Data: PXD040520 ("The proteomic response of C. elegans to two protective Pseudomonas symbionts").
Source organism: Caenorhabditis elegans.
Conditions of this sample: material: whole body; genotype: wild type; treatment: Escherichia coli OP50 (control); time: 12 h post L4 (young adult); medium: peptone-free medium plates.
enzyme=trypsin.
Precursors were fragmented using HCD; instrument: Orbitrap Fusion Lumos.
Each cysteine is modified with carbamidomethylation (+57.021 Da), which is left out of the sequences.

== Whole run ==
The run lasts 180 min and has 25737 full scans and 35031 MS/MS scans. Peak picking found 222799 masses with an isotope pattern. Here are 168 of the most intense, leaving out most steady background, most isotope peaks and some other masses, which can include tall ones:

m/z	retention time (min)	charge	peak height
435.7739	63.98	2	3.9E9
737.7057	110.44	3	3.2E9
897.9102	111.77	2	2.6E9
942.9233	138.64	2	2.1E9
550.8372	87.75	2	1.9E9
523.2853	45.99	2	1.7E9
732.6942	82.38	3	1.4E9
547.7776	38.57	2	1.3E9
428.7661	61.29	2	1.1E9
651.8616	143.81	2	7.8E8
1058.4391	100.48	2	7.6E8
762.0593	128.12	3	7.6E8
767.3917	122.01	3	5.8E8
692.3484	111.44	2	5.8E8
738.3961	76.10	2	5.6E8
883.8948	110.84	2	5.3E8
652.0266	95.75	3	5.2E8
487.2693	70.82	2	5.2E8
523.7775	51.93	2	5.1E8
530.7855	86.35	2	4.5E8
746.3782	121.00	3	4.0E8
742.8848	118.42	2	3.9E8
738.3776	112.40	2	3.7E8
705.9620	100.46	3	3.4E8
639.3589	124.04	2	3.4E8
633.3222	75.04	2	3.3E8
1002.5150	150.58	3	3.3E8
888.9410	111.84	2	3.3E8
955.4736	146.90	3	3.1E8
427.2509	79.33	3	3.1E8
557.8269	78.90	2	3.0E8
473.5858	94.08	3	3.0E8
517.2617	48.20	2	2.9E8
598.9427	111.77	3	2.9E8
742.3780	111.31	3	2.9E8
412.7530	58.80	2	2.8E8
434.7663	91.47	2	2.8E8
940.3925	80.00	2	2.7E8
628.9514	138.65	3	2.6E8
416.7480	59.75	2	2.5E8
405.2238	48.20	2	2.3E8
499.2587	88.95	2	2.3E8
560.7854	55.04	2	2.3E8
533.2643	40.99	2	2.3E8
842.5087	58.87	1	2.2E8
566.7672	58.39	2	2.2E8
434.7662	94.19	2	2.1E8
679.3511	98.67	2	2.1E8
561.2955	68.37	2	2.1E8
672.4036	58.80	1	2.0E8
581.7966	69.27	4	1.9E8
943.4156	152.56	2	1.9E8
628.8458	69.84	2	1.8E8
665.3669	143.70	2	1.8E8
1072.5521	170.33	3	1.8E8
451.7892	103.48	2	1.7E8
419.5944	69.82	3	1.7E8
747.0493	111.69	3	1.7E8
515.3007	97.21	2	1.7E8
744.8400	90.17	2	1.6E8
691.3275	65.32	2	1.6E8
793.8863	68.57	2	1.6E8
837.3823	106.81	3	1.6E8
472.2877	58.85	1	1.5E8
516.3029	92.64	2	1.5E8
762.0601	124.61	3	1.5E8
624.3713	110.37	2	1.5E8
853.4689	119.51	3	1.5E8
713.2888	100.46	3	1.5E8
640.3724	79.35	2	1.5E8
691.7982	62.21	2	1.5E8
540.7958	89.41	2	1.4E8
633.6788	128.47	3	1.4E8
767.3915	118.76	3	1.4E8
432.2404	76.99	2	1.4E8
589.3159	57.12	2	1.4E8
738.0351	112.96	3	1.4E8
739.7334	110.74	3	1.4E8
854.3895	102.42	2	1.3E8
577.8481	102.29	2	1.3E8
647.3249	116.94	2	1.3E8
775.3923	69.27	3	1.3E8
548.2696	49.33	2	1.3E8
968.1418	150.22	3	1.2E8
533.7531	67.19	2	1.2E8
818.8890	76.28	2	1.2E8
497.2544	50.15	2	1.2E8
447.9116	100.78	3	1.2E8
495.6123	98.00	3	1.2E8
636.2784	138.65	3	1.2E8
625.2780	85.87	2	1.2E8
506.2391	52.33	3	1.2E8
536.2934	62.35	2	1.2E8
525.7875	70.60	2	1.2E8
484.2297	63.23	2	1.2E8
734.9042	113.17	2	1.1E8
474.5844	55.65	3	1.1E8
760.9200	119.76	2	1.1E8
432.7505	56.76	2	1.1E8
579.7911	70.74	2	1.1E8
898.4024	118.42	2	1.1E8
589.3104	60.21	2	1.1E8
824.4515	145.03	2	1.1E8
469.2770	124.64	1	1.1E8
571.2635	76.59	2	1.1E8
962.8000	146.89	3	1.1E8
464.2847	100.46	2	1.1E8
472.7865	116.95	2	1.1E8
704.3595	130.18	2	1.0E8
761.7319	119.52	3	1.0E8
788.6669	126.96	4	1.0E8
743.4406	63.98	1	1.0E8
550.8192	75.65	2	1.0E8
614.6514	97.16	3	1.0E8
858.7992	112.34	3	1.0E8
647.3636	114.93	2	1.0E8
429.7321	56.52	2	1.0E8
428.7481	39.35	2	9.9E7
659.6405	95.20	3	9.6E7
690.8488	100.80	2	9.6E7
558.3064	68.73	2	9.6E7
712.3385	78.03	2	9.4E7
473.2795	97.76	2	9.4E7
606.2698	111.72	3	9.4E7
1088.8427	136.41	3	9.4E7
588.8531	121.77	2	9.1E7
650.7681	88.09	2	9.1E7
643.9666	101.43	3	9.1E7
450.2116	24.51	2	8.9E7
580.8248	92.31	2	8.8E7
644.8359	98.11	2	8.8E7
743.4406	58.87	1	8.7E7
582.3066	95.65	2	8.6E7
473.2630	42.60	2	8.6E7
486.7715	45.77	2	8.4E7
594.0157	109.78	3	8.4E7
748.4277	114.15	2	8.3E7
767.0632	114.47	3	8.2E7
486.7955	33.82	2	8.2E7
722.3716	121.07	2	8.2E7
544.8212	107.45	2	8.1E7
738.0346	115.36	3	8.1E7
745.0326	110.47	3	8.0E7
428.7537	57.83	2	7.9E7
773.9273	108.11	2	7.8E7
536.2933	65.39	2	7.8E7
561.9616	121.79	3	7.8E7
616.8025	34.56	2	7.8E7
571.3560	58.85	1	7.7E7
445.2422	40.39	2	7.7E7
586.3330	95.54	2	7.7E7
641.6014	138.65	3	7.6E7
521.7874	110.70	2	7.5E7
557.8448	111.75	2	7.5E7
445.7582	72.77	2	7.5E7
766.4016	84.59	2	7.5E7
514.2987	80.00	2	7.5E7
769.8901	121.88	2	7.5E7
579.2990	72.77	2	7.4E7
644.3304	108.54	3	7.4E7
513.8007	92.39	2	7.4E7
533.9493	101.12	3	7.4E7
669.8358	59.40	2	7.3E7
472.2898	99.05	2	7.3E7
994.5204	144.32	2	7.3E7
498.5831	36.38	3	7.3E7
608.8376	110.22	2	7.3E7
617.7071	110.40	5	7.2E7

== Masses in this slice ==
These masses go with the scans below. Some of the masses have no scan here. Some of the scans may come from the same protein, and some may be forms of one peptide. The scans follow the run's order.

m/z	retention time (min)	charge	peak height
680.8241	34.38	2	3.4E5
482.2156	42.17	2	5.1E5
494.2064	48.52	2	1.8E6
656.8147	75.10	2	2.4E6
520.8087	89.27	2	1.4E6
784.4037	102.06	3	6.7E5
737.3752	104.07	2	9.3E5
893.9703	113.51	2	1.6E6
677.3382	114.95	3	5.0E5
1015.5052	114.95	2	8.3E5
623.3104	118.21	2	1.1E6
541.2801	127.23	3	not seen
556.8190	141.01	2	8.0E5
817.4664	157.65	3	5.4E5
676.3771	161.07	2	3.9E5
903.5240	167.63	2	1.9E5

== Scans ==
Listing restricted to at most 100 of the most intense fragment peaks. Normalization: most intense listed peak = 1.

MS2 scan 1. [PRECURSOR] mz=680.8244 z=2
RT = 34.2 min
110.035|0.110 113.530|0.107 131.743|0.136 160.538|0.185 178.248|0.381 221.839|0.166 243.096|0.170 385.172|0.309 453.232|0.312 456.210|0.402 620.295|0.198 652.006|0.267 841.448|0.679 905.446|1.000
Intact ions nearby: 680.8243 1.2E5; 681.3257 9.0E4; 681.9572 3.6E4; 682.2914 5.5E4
Assigned peaks: no assignments
Best hit: no peptide assigned

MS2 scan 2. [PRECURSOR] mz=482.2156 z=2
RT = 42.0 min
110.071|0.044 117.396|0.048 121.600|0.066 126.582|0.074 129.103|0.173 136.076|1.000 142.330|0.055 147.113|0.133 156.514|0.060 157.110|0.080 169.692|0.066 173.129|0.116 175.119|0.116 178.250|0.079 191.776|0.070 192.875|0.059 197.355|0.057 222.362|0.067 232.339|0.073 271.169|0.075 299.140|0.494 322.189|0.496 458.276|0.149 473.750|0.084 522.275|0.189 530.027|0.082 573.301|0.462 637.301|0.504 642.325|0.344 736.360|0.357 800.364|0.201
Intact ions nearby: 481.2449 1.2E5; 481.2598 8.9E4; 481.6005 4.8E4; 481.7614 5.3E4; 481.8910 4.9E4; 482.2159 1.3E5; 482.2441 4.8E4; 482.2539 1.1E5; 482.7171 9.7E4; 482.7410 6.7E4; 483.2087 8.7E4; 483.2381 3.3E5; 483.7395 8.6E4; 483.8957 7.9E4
Assigned peaks: 175.119 y1+ +R | 522.275 y4+ +SM[+15.9949]I | 637.301 y5+ +D | 800.364 y6+ +Y | 157.110 y1-H2O+ | 573.301 y5-CH4SO+ | 736.360 y6-CH4SO+ | 299.140 a2+ | 136.076 Y immonium
Best hit: YYDSM[+15.9949]IR
How sure: confident, 98%
Source protein: PCI domain-containing protein (rpn-5, Q19324)

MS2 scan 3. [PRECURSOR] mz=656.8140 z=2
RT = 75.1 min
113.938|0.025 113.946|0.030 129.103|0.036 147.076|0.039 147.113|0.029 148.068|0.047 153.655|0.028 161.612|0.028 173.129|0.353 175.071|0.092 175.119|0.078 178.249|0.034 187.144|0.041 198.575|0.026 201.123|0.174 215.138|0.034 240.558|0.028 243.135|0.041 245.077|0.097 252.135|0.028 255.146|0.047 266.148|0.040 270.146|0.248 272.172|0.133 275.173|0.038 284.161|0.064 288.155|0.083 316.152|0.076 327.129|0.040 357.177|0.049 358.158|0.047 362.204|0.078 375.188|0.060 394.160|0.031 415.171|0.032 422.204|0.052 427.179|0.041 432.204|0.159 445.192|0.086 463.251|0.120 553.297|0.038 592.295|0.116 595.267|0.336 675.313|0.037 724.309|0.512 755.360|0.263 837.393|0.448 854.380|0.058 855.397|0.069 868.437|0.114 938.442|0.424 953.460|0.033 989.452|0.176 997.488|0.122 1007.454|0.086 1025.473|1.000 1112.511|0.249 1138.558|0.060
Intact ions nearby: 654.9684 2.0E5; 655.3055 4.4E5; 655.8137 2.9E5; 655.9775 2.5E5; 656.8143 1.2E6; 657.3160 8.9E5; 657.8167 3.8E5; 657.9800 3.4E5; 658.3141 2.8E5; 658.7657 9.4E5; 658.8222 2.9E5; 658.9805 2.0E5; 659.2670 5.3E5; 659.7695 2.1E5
Assigned peaks: 175.119 y1+ +R | 272.172 y2+ +P | 432.204 y3+ +C | 595.267 y4+ +Y | 724.309 y5+ +E | 837.393 y6+ +L | 938.442 y7+ +T | 1025.473 y8+ +S | 1138.558 y9+ +I | 175.071 b2+ +SS | 288.155 b3+ +I | 375.188 b4+ +S | 255.146 y2-NH3+ | 1007.454 y8-H2O+ | 270.146 b3-H2O+ | 357.177 b4-H2O+ | 147.076 a2+ | 173.129 internal SI-CO | 187.144 internal TL-CO | 201.123 internal SI | 215.138 internal TL | 243.135 internal LE
Best hit: SSISTLEYCPR
How sure: confident, 99%
Source protein: WD_REPEATS_REGION domain-containing protein (CELE_F49D11.10, A7DT40)

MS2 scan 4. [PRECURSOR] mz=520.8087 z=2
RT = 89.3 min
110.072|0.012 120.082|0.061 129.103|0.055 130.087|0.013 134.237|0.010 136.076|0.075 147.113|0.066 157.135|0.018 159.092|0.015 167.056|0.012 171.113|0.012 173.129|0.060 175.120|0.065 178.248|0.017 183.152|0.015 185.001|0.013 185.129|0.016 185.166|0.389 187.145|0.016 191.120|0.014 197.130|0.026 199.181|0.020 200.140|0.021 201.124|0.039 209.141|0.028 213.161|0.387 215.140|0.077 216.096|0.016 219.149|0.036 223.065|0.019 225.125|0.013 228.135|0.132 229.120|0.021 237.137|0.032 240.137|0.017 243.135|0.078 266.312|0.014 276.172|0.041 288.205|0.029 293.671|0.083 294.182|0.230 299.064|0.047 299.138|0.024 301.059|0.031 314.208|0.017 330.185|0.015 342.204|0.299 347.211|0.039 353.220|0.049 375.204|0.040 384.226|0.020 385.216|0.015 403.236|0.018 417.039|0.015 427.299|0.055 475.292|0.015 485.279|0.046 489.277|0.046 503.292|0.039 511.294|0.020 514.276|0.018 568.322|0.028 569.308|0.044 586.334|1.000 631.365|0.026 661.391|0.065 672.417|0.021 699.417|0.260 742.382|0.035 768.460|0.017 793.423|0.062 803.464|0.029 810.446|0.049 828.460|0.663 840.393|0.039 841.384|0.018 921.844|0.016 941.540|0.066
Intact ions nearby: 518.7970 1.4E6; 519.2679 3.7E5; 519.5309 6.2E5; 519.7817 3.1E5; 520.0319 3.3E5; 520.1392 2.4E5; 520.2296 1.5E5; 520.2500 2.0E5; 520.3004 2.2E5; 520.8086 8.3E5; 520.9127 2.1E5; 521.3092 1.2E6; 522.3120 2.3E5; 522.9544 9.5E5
Assigned peaks: 175.120 y1+ +R | 288.205 y2+ +I | 489.277 y4+ +SN | 586.334 y5+ +P | 293.671 y5++ | 699.417 y6+ +I | 828.460 y7+ +E | 941.540 y8+ +L | 213.161 b2+ +VL | 342.204 b3+ +E | 385.216 y3-NH3+ | 568.322 y5-H2O+ | 569.308 y5-NH3+ | 810.446 y7-H2O+ | 185.166 a2+ | 314.208 a3+ | 200.140 internal NI-CO | 215.140 internal LE-CO | 225.125 internal LE-H2O | 228.135 internal NI | 243.135 internal LE | 299.138 internal PSN
Best hit: VLEIPSNIR
How sure: confident, 99%
Source protein: WD_REPEATS_REGION domain-containing protein (CELE_F49D11.10, A7DT40)

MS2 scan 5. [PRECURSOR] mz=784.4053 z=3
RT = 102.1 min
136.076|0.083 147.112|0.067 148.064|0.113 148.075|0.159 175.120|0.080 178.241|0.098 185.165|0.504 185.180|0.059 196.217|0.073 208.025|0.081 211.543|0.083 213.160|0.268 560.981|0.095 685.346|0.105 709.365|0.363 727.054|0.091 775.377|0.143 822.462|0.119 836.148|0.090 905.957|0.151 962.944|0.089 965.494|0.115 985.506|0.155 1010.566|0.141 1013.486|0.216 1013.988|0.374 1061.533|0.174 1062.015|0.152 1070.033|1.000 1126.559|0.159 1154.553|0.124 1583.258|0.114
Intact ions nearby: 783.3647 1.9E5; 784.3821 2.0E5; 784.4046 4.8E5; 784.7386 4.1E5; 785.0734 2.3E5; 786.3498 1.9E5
Assigned peaks: 175.120 y1+ +R | 709.365 y6+ | 822.462 y7+ +I | 985.506 y8+ +Y | 962.944 y17++ | 1013.486 y18++ +T | 1070.033 y19++ +L | 1126.559 y20++ +I | 213.160 b2+ +VI | 1010.566 b9+ | 1061.533 y19-NH3++ | 905.957 b17-NH3++ | 185.165 a2+ | 136.076 Y immonium | 1013.988 y18++ isotope
Best hit: VILTDRPNTPGSDYINASYVR
How sure: probable, 90%
Source protein: Tyrosine-protein phosphatase non-receptor type ptp-2 (ptp-2, G5EC24)

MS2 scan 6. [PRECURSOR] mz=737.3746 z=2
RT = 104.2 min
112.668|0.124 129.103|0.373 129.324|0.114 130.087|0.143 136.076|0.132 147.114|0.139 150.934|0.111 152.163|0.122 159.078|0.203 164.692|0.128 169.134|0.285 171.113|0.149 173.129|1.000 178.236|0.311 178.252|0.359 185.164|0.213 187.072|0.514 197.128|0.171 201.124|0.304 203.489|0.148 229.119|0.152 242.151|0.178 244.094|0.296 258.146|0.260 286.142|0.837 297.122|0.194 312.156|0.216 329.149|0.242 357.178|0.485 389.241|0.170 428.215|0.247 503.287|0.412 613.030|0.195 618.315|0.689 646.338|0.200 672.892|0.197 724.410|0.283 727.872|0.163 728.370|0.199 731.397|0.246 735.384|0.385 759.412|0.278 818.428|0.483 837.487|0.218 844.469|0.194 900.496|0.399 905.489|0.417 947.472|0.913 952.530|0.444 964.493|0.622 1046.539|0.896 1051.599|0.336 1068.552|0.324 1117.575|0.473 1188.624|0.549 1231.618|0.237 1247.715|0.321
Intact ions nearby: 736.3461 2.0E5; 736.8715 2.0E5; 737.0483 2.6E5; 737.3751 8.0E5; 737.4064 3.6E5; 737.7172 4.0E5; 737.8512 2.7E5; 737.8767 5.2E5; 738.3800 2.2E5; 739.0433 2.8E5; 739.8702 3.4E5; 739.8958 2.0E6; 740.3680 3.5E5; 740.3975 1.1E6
Assigned peaks: 147.114 y1+ +K | 389.241 y3+ +IE | 503.287 y4+ +N | 618.315 y5+ +N[+0.9840] | 731.397 y6+ +L | 818.428 y7+ +S | 947.472 y8+ +E | 1046.539 y9+ +V | 1117.575 y10+ +A | 1188.624 y11+ +A | 187.072 b2+ +DA | 286.142 b3+ +V | 357.178 b4+ +A | 428.215 b5+ +A | 129.103 y1-H2O+ | 130.087 y1-NH3+ | 159.078 a2+ | 258.146 a3+ | 728.370 precursor-H2O++ | 171.113 internal AV | 173.129 internal SL-CO | 201.124 internal SL | 229.119 internal VE | 242.151 internal AVA
Best hit: DAVAAVESLN[+0.9840]NIEK
How sure: probable, 90%
Not ruled out: DAVAAVESLNN[+0.9840]IEK (unlikely, 10%)
Source protein: PCI domain-containing protein (rpn-5, Q19324)

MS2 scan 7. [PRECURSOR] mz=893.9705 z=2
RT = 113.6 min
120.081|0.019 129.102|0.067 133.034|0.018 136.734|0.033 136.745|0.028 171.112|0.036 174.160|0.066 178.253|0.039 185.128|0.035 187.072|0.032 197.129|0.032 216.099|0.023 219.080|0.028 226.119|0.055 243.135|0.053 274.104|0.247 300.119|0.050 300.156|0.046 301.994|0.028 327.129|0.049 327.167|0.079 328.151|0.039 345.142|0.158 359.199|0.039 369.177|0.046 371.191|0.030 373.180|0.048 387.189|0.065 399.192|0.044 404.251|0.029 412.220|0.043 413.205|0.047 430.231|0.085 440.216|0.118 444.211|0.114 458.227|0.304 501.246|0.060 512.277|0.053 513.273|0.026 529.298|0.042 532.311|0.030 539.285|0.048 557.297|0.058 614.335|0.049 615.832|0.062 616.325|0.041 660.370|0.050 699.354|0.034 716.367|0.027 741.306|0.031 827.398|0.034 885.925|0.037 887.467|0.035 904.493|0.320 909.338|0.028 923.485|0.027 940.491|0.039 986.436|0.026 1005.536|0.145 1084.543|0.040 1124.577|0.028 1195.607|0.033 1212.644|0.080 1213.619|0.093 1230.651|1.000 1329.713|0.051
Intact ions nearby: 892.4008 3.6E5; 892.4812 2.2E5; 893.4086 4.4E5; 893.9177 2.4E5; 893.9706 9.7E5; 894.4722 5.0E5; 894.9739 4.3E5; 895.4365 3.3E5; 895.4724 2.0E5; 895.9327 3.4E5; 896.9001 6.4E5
Assigned peaks: 404.251 y4+ | 532.311 y5+ +Q | 660.370 y6+ +Q | 904.493 y8+ +PF | 1005.536 y9+ +T | 1230.651 y11+ +PQ | 615.832 y11++ | 1329.713 y12+ +V | 274.104 b3+ +SGE | 387.189 b4+ +I | 458.227 b5+ +A | 557.297 b6+ +V | 129.102 y1-H2O+ | 887.467 y8-NH3+ | 1212.644 y11-H2O+ | 1213.619 y11-NH3+ | 369.177 b4-H2O+ | 440.216 b5-H2O+ | 539.285 b6-H2O+ | 430.231 a5+ | 529.298 a6+ | 171.112 internal AV | 185.128 internal IA | 187.072 internal GE | 197.129 internal VP | 226.119 internal PQ | 243.135 internal EI | 300.156 internal GEI | 327.167 internal PQT | 371.191 internal GEIA | 501.246 internal PFQQ | 614.335 internal PFQQL | 699.354 internal PQTPFQ | 120.081 F immonium
Best hit: SGEIAVPQTPFQQLGSK
How sure: confident, 99%
Source protein: WD_REPEATS_REGION domain-containing protein (CELE_F49D11.10, A7DT40)

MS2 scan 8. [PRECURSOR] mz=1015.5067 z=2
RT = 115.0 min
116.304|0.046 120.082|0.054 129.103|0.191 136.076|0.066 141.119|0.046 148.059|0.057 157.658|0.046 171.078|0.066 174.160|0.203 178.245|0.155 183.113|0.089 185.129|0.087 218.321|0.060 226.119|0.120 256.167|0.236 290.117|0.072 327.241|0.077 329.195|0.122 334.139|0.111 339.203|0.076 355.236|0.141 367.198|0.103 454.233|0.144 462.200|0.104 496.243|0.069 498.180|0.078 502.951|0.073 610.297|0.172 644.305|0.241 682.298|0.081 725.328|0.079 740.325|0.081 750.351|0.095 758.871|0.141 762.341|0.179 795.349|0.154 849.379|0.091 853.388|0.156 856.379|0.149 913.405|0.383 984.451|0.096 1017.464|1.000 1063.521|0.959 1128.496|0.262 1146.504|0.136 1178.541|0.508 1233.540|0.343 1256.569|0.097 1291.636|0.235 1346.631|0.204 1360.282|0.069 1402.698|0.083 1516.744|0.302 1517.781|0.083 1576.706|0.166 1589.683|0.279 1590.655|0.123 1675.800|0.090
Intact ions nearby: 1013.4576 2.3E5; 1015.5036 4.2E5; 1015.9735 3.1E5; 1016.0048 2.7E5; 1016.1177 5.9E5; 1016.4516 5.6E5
Assigned peaks: 762.341 y6+ | 849.379 y7+ +S | 1017.464 y9+ +PA | 1146.504 y10+ +E | 1233.540 y11+ +S | 1346.631 y12+ +L | 1576.706 y14+ +TE | 1675.800 y15+ +V | 185.129 b2+ +AI | 256.167 b3+ +A | 355.236 b4+ +V | 1128.496 y10-H2O+ | 327.241 a4+
Best hit: AIAVVTELSEPASPCGLCR
How sure: confident, 99%
Source protein: Cytidine deaminase (cdd-2, Q20628)
Probable second peptide in the scan: IGDDNPQIDPIQDFSSNR, charge 2, m/z 1015.98; its peaks: 610.297 y5+ | 725.328 y6+ | 740.325 b7+ | 853.388 y7+ | 1063.521 y9+ | 1178.541 y10+ | 1291.636 y11+ | 1516.744 y13+

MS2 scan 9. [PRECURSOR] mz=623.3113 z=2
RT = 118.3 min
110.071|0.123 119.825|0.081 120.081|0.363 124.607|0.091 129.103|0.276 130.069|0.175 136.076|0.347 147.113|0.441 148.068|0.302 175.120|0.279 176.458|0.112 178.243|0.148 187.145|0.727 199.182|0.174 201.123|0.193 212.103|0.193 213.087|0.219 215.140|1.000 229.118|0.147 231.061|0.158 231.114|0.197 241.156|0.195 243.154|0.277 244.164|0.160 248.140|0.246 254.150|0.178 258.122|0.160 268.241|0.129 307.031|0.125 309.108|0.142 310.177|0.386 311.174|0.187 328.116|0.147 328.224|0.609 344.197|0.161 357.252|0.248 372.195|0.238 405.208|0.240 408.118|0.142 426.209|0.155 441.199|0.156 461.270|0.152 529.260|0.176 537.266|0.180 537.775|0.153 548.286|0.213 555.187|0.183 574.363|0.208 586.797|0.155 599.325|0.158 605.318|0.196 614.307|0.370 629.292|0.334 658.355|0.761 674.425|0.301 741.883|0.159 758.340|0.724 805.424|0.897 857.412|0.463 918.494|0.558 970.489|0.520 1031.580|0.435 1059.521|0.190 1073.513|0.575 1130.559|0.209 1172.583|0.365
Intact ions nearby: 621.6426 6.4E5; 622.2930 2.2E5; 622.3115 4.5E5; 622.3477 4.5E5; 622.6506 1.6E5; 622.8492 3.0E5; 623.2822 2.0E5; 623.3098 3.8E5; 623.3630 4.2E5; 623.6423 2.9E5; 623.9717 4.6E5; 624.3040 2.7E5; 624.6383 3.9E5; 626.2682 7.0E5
Assigned peaks: 147.113 y1+ +K | 310.177 y2+ +Y | 629.292 y5+ +FGD | 758.340 y6+ +E | 857.412 y7+ +V | 970.489 y8+ +L | 129.103 y1-H2O+ | 258.122 b2-H2O+ | 372.195 b3-NH3+ | 599.325 b5-H2O+ | 248.140 a2+ | 614.307 precursor-H2O++ | 120.081 F immonium | 136.076 Y immonium
Best hit: QFLVEFGDYK
How sure: confident, 99%
Source protein: Cytidine deaminase (cdd-2, Q20628)

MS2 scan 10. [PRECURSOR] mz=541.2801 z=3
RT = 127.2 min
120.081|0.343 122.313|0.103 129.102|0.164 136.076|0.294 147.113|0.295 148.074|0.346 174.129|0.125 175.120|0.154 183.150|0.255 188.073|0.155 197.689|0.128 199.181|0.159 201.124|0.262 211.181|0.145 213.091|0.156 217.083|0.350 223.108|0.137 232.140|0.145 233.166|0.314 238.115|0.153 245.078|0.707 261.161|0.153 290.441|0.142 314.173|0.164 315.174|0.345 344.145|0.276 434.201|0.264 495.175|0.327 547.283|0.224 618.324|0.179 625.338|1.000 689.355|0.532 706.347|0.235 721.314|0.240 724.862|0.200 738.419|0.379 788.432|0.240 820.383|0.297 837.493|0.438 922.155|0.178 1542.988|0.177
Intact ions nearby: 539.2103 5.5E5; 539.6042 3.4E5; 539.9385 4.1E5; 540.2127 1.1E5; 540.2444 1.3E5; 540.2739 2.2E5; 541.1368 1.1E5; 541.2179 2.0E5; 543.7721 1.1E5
Assigned peaks: 175.120 y1+ +R | 232.140 y2+ +G | 434.201 y4+ +SD | 547.283 y5+ +I | 618.324 y6+ +A | 689.355 y7+ +A | 788.432 y8+ +V | 201.124 b2+ +LS | 721.314 b7+ | 136.076 Y immonium
Best hit: LSAN[+0.9840]GNYLVAAISDGR
How sure: likely, 75%
Not ruled out: LSANGN[+0.9840]YLVAAISDGR (unlikely, 15%)
Source protein: WD_REPEATS_REGION domain-containing protein (CELE_F49D11.10, A7DT40)

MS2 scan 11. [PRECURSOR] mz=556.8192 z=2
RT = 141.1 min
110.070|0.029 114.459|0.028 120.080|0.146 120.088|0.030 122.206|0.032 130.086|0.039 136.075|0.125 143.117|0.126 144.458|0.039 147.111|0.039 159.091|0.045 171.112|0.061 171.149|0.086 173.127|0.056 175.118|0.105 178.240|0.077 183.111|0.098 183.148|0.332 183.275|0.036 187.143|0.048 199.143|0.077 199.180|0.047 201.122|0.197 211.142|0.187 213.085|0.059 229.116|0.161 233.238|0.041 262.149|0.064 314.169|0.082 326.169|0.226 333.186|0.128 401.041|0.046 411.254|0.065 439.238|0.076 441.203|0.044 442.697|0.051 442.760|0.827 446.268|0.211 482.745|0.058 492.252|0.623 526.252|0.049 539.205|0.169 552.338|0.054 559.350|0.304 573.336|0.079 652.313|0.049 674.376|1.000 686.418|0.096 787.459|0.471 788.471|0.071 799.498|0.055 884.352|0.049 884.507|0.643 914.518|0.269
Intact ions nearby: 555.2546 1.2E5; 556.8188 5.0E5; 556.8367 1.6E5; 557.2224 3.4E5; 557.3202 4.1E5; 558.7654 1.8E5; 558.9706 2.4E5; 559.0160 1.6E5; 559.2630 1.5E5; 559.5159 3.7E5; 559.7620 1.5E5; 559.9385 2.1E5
Assigned peaks: 175.118 y1+ +R | 262.149 y2+ +S | 333.186 y3+ +A | 446.268 y4+ +L | 559.350 y5+ +L | 674.376 y6+ +D | 787.459 y7+ +L | 884.507 y8+ +P | 442.760 y8++ | 229.116 b2+ +LD | 326.169 b3+ +P | 201.122 a2+ | 183.148 internal PL-CO | 211.142 internal PL | 213.085 internal DP | 552.338 internal PLDLL
Best hit: LDPLDLLASR
How sure: confident, 99%
Source protein: F-box domain-containing protein (fbxa-64, P91522)

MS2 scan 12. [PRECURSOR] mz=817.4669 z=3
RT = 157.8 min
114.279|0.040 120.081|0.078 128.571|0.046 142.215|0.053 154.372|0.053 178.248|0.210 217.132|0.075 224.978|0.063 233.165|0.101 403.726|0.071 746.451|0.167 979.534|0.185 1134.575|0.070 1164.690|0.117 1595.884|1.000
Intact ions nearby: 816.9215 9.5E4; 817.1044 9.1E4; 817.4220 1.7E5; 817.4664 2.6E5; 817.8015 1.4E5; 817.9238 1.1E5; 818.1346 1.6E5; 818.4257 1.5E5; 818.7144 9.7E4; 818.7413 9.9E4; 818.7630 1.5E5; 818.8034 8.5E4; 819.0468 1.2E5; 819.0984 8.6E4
Assigned peaks: 746.451 y6+ | 979.534 b9+ | 233.165 a2+ | 120.081 F immonium
Best hit: LFSGPVHQLPPISFIAPLFIEK
How sure: possible, 60%
Source protein: WD_REPEATS_REGION domain-containing protein (CELE_F49D11.10, A7DT40), if the peptide is right

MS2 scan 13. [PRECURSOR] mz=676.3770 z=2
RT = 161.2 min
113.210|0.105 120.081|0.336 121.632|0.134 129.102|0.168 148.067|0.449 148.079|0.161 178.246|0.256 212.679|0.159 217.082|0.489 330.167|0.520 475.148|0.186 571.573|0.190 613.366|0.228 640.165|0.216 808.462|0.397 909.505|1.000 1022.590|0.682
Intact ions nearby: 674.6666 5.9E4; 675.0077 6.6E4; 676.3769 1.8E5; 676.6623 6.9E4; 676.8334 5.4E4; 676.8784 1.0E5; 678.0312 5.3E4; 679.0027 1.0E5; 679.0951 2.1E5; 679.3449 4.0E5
Assigned peaks: 808.462 y7+ | 909.505 y8+ +T | 1022.590 y9+ +I | 217.082 b2+ +TD | 330.167 b3+ +I | 129.102 y1-H2O+ | 120.081 F immonium
Best hit: TDIITSFINSLK
How sure: probable, 90%
Source protein: F-box domain-containing protein (fbxa-64, P91522)

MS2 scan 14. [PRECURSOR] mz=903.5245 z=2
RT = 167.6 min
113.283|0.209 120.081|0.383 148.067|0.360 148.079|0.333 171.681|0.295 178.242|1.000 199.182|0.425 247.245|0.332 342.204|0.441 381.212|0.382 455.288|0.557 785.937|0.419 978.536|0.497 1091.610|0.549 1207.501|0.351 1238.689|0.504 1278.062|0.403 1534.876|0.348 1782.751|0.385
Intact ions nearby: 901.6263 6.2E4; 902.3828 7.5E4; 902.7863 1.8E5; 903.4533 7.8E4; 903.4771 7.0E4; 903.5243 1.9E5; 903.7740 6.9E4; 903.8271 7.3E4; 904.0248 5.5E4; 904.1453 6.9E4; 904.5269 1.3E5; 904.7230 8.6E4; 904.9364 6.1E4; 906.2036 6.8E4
Assigned peaks: 381.212 y3+ +SFK | 978.536 y8+ | 1091.610 y9+ +I | 1238.689 y10+ +F | 455.288 b4+ | 199.182 a2+ | 342.204 internal ILD | 120.081 F immonium
Best hit: IILDLFINQELISFK
How sure: probable, 90%
Source protein: PCI domain-containing protein (rpn-5, Q19324)

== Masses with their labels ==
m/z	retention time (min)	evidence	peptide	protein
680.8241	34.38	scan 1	unknown	-
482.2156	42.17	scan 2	YYDSM[+15.9949]IR	rpn-5
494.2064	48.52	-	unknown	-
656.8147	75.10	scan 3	SSISTLEYCPR	WD_REPEATS_REGION domain-containing protein (A7DT40)
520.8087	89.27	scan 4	VLEIPSNIR	WD_REPEATS_REGION domain-containing protein (A7DT40)
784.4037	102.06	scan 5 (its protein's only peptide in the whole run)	VILTDRPNTPGSDYINASYVR	ptp-2 (rests on one peptide)
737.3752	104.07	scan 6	DAVAAVESLN[+0.9840]NIEK (site uncertain)	rpn-5
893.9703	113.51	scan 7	SGEIAVPQTPFQQLGSK	WD_REPEATS_REGION domain-containing protein (A7DT40)
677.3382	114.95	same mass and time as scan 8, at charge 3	AIAVVTELSEPASPCGLCR	cdd-2
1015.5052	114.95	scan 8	AIAVVTELSEPASPCGLCR	cdd-2
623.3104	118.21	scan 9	QFLVEFGDYK	cdd-2
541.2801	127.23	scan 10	LSAN[+0.9840]GNYLVAAISDGR (uncertain)	WD_REPEATS_REGION domain-containing protein (A7DT40)
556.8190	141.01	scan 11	LDPLDLLASR	fbxa-64
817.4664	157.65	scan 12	LFSGPVHQLPPISFIAPLFIEK (uncertain)	WD_REPEATS_REGION domain-containing protein (A7DT40), if the peptide is right
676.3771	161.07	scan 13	TDIITSFINSLK	fbxa-64
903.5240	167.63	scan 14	IILDLFINQELISFK	rpn-5

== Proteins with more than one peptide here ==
- Scans 2, 6 and 14: 3 peptides of PCI domain-containing protein (rpn-5, Q19324). These scans cover residues 61-74, 251-257 and 329-343 of its 490 residues.
- Scans 3, 4, 7 and 10: 4 peptides of WD_REPEATS_REGION domain-containing protein (CELE_F49D11.10, A7DT40). These scans cover residues 152-160, 216-231, 329-339 and 655-671 of its 727 residues. Scan 12 may belong here too.
- Scans 8 and 9: 2 peptides of Cytidine deaminase (cdd-2, Q20628). These scans cover residues 81-109 of its 166 residues.
- Scans 11 and 13: 2 peptides of F-box domain-containing protein (fbxa-64, P91522). These scans cover residues 34-43 and 134-145 of its 313 residues.